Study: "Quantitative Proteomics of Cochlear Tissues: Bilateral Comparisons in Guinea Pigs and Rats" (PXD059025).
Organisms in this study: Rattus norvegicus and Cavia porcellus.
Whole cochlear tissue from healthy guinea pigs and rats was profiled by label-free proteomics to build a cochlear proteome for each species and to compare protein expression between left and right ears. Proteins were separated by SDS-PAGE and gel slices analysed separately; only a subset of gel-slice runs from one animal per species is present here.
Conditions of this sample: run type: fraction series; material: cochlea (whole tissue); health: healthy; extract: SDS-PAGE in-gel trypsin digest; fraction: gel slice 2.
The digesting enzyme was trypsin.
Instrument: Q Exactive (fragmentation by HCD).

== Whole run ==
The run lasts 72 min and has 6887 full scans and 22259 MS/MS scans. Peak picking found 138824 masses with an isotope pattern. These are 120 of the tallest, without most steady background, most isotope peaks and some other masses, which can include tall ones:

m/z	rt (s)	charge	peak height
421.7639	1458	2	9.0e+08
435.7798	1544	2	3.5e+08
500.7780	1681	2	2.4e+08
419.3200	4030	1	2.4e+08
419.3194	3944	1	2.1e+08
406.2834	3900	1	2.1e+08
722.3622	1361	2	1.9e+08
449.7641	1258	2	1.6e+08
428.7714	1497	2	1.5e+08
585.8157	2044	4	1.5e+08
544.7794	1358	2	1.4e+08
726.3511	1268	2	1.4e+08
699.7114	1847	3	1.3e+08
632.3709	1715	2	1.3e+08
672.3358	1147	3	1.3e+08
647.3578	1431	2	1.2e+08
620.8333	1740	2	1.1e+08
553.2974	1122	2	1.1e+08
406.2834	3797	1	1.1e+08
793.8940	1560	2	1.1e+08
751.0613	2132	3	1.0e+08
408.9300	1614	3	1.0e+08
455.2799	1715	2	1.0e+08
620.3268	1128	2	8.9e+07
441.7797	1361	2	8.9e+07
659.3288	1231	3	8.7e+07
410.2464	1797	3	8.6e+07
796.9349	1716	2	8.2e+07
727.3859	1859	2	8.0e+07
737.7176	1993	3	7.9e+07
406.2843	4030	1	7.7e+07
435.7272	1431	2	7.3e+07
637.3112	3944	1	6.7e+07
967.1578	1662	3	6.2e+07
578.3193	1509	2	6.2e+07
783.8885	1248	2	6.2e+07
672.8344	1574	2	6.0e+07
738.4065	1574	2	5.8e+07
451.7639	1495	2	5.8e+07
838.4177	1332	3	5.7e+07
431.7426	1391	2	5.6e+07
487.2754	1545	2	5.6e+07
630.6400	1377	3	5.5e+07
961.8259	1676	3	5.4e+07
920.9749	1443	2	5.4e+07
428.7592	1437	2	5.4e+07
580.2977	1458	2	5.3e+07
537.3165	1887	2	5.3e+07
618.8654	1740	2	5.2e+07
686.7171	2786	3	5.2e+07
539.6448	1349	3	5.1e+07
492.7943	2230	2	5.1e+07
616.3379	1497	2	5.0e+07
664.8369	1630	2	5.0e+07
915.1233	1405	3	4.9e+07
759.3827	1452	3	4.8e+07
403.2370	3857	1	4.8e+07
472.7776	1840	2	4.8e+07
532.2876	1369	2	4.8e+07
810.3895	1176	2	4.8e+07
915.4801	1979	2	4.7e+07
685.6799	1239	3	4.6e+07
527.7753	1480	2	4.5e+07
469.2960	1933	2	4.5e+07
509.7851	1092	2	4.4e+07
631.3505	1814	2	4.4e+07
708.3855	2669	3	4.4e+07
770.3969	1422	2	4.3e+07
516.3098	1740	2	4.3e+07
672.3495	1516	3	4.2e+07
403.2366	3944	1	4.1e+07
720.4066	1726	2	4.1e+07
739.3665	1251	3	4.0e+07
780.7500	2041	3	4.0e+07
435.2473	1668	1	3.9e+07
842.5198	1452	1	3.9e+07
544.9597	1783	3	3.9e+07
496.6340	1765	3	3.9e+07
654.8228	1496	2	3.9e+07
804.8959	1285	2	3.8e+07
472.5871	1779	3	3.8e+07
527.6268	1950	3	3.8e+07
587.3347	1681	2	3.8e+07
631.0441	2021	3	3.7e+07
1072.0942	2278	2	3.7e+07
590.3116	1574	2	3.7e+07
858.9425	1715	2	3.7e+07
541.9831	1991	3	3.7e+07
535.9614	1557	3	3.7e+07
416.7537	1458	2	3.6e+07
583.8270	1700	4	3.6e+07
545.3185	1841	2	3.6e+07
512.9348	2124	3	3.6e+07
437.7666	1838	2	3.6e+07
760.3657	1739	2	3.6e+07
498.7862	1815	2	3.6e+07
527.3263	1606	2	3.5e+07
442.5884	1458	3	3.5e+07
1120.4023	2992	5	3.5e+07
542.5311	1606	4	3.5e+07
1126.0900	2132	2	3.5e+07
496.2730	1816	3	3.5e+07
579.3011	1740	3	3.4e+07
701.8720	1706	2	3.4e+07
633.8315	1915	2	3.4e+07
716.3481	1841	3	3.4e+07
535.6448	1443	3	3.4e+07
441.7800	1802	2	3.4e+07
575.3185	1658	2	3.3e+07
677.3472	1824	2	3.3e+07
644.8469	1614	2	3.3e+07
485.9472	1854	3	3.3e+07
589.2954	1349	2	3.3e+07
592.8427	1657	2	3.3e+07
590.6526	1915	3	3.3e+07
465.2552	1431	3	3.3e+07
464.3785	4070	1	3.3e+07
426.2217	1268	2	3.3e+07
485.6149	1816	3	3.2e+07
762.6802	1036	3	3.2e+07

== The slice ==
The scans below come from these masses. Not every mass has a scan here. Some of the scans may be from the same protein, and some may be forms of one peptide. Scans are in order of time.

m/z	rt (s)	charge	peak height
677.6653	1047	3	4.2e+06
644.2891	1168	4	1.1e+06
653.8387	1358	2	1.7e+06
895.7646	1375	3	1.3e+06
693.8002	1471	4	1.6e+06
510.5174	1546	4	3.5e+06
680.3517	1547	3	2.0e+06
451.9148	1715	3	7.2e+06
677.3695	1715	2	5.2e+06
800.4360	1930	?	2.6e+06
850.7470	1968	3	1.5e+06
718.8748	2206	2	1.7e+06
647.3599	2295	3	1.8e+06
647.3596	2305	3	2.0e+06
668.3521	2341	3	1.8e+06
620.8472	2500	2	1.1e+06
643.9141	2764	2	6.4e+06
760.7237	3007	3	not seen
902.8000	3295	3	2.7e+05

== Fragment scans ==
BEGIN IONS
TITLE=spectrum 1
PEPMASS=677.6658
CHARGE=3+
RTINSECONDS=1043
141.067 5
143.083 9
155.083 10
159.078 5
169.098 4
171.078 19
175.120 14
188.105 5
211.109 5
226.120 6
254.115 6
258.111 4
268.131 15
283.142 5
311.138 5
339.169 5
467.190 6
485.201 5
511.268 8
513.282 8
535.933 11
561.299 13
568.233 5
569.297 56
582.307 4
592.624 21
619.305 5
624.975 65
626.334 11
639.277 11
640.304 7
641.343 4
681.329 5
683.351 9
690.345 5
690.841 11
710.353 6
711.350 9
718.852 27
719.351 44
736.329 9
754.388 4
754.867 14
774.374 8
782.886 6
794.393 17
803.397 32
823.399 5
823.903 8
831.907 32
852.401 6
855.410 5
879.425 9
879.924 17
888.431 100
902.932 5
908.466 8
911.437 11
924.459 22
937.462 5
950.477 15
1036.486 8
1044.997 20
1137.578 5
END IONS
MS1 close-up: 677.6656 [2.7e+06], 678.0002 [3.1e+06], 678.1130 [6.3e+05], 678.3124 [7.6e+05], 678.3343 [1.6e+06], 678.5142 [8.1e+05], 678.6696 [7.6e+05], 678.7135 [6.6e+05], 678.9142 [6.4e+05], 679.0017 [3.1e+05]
Annotation: none
Plausible peptides: unassigned

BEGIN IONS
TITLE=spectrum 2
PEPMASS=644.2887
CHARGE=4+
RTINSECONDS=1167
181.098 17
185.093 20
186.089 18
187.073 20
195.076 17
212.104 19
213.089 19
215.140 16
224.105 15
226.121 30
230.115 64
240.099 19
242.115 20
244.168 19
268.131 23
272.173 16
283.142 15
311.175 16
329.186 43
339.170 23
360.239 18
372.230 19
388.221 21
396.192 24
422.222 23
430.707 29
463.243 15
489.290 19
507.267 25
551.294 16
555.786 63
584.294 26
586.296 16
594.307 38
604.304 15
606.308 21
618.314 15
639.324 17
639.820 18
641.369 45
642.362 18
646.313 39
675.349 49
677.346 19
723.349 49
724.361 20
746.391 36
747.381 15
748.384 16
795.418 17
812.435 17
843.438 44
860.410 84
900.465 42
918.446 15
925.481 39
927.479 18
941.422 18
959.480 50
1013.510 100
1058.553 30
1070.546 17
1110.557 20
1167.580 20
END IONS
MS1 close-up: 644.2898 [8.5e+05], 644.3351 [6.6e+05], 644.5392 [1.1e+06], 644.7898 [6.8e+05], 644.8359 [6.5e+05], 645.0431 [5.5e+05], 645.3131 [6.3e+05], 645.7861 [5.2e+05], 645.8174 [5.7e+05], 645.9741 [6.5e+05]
Annotation: none
Plausible peptides: unassigned

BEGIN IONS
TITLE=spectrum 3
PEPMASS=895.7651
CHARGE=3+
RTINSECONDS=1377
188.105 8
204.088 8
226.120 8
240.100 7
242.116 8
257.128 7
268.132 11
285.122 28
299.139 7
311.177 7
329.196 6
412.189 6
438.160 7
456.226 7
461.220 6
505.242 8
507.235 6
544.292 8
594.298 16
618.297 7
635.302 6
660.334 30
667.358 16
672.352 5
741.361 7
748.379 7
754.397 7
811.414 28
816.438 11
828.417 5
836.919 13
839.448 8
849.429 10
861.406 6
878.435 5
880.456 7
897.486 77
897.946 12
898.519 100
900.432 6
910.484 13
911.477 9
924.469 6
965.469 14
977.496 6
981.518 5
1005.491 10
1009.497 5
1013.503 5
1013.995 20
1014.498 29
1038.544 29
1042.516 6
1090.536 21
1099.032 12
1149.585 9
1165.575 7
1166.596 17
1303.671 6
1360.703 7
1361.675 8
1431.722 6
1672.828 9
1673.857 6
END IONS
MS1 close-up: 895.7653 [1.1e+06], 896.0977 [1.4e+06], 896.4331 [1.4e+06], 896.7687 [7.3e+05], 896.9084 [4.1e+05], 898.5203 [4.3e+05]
Annotation: none
Plausible peptides: unassigned

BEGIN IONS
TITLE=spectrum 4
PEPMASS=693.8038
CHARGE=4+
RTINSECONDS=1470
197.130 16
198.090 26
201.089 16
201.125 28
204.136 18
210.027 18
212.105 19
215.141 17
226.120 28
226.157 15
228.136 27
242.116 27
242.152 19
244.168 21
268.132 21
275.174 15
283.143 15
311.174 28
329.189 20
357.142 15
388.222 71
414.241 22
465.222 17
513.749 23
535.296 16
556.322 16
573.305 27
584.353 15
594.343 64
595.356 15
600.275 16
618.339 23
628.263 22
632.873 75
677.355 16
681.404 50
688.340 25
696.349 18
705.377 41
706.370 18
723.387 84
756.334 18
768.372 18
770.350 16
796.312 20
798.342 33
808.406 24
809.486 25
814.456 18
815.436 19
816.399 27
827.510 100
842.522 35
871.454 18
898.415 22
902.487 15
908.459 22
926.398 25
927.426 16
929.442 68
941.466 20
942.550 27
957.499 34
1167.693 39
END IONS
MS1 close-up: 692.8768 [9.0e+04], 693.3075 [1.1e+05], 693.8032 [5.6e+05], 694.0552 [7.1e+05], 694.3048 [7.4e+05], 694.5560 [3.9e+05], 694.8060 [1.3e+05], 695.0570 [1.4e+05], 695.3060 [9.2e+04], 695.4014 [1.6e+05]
Annotation: none
Plausible peptides: unidentified

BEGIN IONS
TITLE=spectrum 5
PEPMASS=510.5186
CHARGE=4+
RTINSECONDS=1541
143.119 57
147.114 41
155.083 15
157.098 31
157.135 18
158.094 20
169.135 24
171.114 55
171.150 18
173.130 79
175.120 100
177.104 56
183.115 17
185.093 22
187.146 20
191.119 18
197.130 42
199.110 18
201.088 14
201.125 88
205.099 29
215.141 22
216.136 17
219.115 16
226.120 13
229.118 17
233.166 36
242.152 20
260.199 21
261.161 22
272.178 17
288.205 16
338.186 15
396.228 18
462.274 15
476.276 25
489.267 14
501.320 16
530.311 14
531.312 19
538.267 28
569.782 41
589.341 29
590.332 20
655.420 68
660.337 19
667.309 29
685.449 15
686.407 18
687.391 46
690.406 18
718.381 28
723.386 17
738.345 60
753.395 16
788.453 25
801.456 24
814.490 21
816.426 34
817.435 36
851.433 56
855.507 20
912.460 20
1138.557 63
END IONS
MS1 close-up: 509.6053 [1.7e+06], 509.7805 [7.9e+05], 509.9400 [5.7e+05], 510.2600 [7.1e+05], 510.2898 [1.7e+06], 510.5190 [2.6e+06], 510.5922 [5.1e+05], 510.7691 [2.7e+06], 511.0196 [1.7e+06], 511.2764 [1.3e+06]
Annotation: 158.094 -> y1-NH3, 175.120 -> y1, 177.104 -> a2, 205.099 -> b2, 569.782 -> y10++, 589.341 -> y5, 718.381 -> y6, 912.460 -> y8, 1138.557 -> y10
Plausible peptides:
1) GFVPSPTSKPEGHESLVDR (confidence 90%)
From: Valine--tRNA ligase (Vars1, Q04462)

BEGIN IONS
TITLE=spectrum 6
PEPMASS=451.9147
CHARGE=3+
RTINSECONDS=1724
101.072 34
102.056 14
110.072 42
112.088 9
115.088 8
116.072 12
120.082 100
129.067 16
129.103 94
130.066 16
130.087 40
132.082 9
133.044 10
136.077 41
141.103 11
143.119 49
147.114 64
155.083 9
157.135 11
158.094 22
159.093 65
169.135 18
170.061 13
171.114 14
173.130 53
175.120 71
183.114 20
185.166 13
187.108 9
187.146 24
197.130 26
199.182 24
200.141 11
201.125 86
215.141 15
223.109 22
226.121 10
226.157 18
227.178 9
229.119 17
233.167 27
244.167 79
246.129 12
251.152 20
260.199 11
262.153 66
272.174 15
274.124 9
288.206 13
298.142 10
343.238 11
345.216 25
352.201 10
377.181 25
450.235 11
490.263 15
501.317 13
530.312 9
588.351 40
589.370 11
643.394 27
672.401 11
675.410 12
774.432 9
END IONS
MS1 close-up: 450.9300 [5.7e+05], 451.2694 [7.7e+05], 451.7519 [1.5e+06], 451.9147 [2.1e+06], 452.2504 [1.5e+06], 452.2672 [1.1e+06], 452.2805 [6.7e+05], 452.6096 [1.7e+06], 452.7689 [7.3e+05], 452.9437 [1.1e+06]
Annotation: 110.072 -> H immonium, 112.088 -> R-NH3 immonium, 158.094 -> y1-NH3, 175.120 -> y1, 251.152 -> b2, 262.153 -> y2, 352.201 -> b3, 377.181 -> y3, 490.263 -> y4
Plausible peptides:
1) LHTLGDNLLDSR (confidence 85%)
From: Laminin subunit beta-1 (Lamb1, A0A8I5ZQ25)

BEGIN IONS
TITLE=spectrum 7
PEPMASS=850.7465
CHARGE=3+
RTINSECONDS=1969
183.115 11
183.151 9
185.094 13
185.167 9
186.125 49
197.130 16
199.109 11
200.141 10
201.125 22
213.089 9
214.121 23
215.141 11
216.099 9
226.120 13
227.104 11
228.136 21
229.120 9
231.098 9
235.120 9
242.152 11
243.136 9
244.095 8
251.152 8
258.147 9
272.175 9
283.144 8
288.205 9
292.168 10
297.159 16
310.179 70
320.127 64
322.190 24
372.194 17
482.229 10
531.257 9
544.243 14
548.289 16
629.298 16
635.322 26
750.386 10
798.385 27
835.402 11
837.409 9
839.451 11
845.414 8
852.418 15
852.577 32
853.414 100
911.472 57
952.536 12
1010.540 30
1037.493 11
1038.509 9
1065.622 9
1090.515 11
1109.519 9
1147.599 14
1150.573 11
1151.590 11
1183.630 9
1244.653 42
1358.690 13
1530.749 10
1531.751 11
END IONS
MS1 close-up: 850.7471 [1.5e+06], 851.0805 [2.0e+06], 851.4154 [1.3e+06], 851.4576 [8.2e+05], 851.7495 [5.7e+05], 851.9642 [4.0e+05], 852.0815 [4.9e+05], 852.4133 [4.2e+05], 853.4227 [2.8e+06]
Annotation: 186.125 -> a2, 214.121 -> b2, 216.099 -> internal SAG, 226.120 -> y3++, 244.095 -> internal AGD, 297.159 -> b3-H2O, 322.190 -> y2, 531.257 -> y4-NH3, 548.289 -> y4, 635.322 -> y5, 798.385 -> y6, 911.472 -> y7, 1010.540 -> y8, 1109.519 -> y20-H2O++, 1147.599 -> y9, 1244.653 -> y10, 1358.690 -> y11, 1530.749 -> y13, 1531.751 -> y13 isotope
Plausible peptides:
1) NVTESPSFSAGDNPHVLYSPEFR (confidence 99%)
From: Myelin-associated glycoprotein (Mag, P07722)

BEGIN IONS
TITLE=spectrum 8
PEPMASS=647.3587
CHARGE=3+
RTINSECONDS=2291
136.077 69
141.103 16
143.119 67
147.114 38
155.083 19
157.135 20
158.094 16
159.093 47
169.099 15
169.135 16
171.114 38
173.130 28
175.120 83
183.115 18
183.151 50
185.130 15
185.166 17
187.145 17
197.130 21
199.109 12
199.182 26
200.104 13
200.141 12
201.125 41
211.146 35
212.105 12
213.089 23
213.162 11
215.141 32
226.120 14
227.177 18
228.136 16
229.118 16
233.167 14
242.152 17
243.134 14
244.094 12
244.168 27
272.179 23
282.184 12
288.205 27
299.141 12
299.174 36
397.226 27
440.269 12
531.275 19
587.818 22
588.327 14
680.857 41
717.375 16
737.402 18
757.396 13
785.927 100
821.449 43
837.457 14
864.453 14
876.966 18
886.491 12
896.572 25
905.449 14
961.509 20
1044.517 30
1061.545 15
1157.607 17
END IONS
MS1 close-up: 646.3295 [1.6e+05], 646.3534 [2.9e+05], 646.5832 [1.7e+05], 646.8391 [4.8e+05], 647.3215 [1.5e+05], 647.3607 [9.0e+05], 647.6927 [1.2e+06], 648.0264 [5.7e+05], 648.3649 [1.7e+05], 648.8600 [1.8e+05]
Annotation: 143.119 -> a2, 158.094 -> y1-NH3, 159.093 -> W immonium, 171.114 -> b2, 175.120 -> y1, 242.152 -> internal GLA, 282.184 -> internal APL, 299.174 -> b3, 397.226 -> internal PLW, 531.275 -> y10++, 587.818 -> y11++, 680.857 -> y12++, 737.402 -> y13++, 785.927 -> y14++, 821.449 -> y15++, 876.966 -> y16-NH3++, 1044.517 -> y10-NH3, 1061.545 -> y10, 1157.607 -> y11-NH3
Plausible peptides:
1) GLQAPLWIGLASEEGSRR (confidence 90%)
From: C-type mannose receptor 2 (Mrc2, Q4TU93)

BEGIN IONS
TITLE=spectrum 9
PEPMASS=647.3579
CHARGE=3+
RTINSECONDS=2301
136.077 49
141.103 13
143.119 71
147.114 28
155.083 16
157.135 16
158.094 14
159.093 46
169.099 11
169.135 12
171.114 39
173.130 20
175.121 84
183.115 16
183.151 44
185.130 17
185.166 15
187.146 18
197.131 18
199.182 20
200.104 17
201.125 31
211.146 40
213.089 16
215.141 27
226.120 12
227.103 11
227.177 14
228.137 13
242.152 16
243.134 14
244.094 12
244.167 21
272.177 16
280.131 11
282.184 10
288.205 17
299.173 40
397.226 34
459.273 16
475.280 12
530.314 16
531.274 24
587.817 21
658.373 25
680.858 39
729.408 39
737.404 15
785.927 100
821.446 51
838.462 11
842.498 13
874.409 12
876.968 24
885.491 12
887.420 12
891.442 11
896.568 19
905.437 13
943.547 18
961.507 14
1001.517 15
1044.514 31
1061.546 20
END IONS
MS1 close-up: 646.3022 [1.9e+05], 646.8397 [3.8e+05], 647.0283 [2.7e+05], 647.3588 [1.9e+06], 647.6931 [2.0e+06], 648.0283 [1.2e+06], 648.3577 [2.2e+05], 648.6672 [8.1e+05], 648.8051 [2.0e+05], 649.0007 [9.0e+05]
The same precursor as scan 8 and at about the same time. The peaks in common include scan 8's y1, y10, y10++, y11++, y12++, y13++, y14++ and y15++.
Annotation: 141.103 -> internal AP-CO, 143.119 -> a2, 157.135 -> internal LA-CO, 158.094 -> y1-NH3, 159.093 -> W immonium, 169.099 -> internal AP, 171.114 -> b2, 175.121 -> y1, 183.151 -> internal PL-CO, 185.130 -> internal LA, 200.104 -> internal QA, 211.146 -> internal PL, 242.152 -> internal LQ, 282.184 -> internal APL, 299.173 -> b3, 397.226 -> internal PLW, 475.280 -> y4, 531.274 -> y10++, 587.817 -> y11++, 680.858 -> y12++, 737.404 -> y13++, 785.927 -> y14++, 821.446 -> y15++, 874.409 -> y8-NH3, 876.968 -> y16-NH3++, 891.442 -> y8, 1044.514 -> y10-NH3, 1061.546 -> y10
Plausible peptides:
1) GLQAPLWIGLASEEGSRR (confidence 99%)
From: C-type mannose receptor 2 (Mrc2, Q4TU93)

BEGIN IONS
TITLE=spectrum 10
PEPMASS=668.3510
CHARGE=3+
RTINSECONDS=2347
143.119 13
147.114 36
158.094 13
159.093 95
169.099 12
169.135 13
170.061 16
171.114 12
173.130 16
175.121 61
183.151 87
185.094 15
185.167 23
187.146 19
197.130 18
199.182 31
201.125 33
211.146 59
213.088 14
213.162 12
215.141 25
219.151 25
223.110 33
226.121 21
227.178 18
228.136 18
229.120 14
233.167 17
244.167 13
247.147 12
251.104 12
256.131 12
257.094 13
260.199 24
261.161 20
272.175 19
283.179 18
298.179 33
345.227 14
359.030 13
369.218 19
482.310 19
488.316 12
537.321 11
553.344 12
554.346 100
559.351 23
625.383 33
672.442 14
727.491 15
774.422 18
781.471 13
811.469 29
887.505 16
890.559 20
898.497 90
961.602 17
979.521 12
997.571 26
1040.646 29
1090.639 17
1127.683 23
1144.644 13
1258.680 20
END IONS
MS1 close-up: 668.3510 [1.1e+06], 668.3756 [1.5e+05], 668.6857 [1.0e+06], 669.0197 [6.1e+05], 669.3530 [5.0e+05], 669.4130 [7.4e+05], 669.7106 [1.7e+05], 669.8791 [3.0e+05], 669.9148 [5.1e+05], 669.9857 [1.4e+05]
Annotation: 158.094 -> y1-NH3, 159.093 -> W immonium, 175.121 -> y1, 226.121 -> internal APG, 272.175 -> y2, 283.179 -> internal PGK, 537.321 -> y5-NH3, 554.346 -> y5, 625.383 -> y6, 811.469 -> y7, 898.497 -> y8, 997.571 -> y9, 1144.644 -> y10, 1258.680 -> y11
Plausible peptides:
1) WSDGSVINFVSWAPGKPR (confidence 99%)
From: C-type mannose receptor 2 (Mrc2, Q4TU93)

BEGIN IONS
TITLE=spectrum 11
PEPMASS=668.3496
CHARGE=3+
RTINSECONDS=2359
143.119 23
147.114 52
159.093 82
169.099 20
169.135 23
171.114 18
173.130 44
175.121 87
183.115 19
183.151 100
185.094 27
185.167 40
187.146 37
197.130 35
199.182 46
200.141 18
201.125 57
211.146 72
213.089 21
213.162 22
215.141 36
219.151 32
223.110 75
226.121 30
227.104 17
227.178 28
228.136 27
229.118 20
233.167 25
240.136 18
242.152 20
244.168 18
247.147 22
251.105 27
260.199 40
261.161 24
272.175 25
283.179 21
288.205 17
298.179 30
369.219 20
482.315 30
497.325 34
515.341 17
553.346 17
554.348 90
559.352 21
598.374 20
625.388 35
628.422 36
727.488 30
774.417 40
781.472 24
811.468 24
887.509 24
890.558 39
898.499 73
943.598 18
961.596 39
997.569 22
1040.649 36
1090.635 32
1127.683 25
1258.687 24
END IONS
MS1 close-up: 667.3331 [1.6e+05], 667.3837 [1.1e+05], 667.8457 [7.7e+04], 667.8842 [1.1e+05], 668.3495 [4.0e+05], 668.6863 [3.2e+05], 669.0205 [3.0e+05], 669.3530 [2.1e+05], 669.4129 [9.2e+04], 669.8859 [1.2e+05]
The same precursor as scan 10 and at about the same time. Shared peaks include scan 10's y1, y2, y5, y6, y7, y8, y9 and y11.
Annotation: 159.093 -> W immonium, 175.121 -> y1, 226.121 -> internal APG, 272.175 -> y2, 283.179 -> internal PGK, 554.348 -> y5, 625.388 -> y6, 811.468 -> y7, 898.499 -> y8, 997.569 -> y9, 1258.687 -> y11
Plausible peptides:
1) WSDGSVINFVSWAPGKPR (confidence 90%)
From: C-type mannose receptor 2 (Mrc2, Q4TU93)

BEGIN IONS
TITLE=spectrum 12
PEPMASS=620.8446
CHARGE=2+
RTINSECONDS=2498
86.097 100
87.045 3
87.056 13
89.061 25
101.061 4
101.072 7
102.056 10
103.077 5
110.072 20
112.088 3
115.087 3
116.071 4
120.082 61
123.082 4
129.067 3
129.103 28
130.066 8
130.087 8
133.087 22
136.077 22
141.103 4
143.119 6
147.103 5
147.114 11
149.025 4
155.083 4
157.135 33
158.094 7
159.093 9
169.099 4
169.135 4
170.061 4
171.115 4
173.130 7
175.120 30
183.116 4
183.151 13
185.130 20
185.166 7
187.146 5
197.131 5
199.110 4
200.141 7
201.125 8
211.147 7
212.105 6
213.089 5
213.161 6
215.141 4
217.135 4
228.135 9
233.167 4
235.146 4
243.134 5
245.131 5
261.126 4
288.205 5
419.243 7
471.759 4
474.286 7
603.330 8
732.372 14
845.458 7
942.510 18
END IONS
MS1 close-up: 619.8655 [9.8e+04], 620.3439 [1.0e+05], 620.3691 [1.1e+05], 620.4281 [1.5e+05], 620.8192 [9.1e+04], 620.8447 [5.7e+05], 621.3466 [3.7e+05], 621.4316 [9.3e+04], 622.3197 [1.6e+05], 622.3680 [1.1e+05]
Annotation: 86.097 -> L/I immonium, 87.056 -> N immonium, 102.056 -> E immonium, 112.088 -> R-NH3 immonium, 157.135 -> a2, 158.094 -> y1-NH3, 159.093 -> W immonium, 175.120 -> y1, 185.130 -> b2, 288.205 -> y2, 471.759 -> y7++, 474.286 -> y3, 603.330 -> y4, 732.372 -> y5, 845.458 -> y6, 942.510 -> y7
Plausible peptides:
1) ALNPLEEWLR (confidence 99%)
From: Valine--tRNA ligase (Vars1, Q04462)

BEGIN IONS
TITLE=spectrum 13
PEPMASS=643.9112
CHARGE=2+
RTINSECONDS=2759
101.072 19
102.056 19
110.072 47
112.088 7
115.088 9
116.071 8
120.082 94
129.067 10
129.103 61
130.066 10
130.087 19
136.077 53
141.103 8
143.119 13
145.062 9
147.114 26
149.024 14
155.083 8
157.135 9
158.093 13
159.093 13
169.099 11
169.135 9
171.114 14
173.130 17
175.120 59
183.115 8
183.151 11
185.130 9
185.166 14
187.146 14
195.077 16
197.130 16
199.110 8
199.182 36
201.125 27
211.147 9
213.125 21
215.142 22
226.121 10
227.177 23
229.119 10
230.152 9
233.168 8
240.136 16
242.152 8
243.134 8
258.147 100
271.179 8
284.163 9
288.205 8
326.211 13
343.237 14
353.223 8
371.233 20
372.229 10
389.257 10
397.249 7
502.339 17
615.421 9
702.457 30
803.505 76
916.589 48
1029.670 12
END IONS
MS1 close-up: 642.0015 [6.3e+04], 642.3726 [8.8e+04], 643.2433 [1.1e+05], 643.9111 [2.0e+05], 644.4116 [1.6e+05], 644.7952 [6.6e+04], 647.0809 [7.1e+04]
Annotation: 112.088 -> R-NH3 immonium, 145.062 -> b2, 158.093 -> y1-NH3, 175.120 -> y1, 230.152 -> a3, 240.136 -> b3-H2O, 258.147 -> b3, 271.179 -> y2-NH3, 288.205 -> y2, 343.237 -> a4, 353.223 -> b4-H2O, 371.233 -> b4, 372.229 -> y3-NH3, 389.257 -> y3, 502.339 -> y4, 615.421 -> y5, 702.457 -> y6, 803.505 -> y7, 916.589 -> y8, 1029.670 -> y9
Plausible peptides:
1) SGLLLTSILTLR (confidence 99%)
From: Myelin-associated glycoprotein (Mag, P07722)

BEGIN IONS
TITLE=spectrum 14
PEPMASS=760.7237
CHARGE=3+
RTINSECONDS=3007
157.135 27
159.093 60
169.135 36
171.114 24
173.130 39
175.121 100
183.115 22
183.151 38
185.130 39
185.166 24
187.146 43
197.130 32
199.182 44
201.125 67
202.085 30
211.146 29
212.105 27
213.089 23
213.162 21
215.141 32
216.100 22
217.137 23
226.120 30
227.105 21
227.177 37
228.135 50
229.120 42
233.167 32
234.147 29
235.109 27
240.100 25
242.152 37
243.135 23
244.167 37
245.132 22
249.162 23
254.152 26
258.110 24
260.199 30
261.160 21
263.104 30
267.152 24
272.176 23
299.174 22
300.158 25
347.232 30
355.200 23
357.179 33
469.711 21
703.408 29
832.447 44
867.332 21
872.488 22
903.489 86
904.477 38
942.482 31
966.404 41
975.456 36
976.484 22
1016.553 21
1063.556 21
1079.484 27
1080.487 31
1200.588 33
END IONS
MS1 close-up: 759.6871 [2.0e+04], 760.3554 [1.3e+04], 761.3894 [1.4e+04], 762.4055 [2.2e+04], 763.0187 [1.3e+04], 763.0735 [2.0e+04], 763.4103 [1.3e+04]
Annotation: 234.147 -> y2, 347.232 -> y3, 703.408 -> y6, 832.447 -> y7, 867.332 -> b7, 903.489 -> y8, 966.404 -> b8, 1016.553 -> y9, 1079.484 -> b9, 1080.487 -> b9 isotope
Plausible peptides:
1) AM[Oxidation]DFDRDVLNALAEVEQLSK (confidence 90%)
From: Laminin subunit beta-1 (Lamb1, A0A8I5ZQ25)

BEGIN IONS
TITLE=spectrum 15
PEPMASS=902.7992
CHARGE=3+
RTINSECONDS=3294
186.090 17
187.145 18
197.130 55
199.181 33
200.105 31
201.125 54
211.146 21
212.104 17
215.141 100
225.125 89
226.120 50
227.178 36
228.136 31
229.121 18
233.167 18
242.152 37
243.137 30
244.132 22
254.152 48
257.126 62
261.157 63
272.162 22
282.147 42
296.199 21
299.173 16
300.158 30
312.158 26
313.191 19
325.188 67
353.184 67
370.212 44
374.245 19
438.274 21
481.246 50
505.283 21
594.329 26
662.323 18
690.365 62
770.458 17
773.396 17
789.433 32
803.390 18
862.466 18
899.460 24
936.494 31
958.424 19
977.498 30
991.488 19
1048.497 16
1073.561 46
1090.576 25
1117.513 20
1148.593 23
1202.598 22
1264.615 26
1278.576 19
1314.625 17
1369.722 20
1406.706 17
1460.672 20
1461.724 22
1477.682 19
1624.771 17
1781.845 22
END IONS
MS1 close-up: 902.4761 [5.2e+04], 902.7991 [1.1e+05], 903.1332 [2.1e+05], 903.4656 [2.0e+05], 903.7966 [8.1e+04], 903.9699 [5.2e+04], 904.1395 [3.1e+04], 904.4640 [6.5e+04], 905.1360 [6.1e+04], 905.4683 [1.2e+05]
Annotation: 186.090 -> internal AN, 199.181 -> internal LL-CO, 200.105 -> internal AQ, 201.125 -> internal LS, 215.141 -> a2, 225.125 -> b2-H2O, 227.178 -> internal LL, 228.136 -> internal LN, 242.152 -> internal QL, 243.137 -> b2, 244.132 -> y2-NH3, 257.126 -> internal GAQ, 261.157 -> y2, 272.162 -> a3, 282.147 -> b3-H2O, 300.158 -> b3, 313.191 -> internal AQL, 353.184 -> b4-H2O, 370.212 -> internal LGAQ, 374.245 -> y3, 481.246 -> b5-H2O, 505.283 -> y4, 594.329 -> b6-H2O, 690.365 -> y6, 789.433 -> y7, 803.390 -> y13-H2O++, 936.494 -> y8, 991.488 -> y17++, 1073.561 -> y9, 1202.598 -> y10, 1314.625 -> y11-NH3, 1460.672 -> y12, 1781.845 -> y15
Plausible peptides:
1) ELGAQLLSLASYEEEHFVANMLNK (confidence 99%)
From: C-type mannose receptor 2 (Mrc2, Q4TU93)

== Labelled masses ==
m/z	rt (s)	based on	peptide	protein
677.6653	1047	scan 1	no label	-
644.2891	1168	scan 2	no label	-
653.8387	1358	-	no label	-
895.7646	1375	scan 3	no label	-
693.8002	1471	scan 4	no label	-
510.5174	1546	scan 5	GFVPSPTSKPEGHESLVDR	Vars1
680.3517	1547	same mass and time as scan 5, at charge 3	GFVPSPTSKPEGHESLVDR	Vars1
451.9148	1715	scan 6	LHTLGDNLLDSR	Lamb1
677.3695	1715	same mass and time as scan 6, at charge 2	LHTLGDNLLDSR	Lamb1
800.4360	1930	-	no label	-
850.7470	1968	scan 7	NVTESPSFSAGDNPHVLYSPEFR	Mag
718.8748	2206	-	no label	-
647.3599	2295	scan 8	GLQAPLWIGLASEEGSRR	Mrc2
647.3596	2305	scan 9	GLQAPLWIGLASEEGSRR	Mrc2
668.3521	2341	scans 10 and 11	WSDGSVINFVSWAPGKPR	Mrc2
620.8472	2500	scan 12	ALNPLEEWLR	Vars1
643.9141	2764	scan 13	SGLLLTSILTLR	Mag
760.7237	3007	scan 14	AM[Oxidation]DFDRDVLNALAEVEQLSK	Lamb1
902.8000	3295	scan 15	ELGAQLLSLASYEEEHFVANMLNK	Mrc2

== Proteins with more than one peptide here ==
- Scans 5 and 12: 2 peptides of Valine--tRNA ligase (Vars1, Q04462). These scans cover residues 138-147 and 967-985 of its 1264 residues.
- Scans 6 and 14: 2 peptides of Laminin subunit beta-1 (Lamb1, A0A8I5ZQ25). These scans cover residues 288-299 and 1492-1511 of its 1834 residues.
- Scans 7 and 13: 2 peptides of Myelin-associated glycoprotein (Mag, P07722). These scans cover residues 466-477 and 541-563 of its 626 residues.
- Scans 8, 9, 10, 11 and 15: 3 peptides of C-type mannose receptor 2 (Mrc2, Q4TU93). These scans cover residues 705-728, 901-918 and 1177-1194 of its 1480 residues.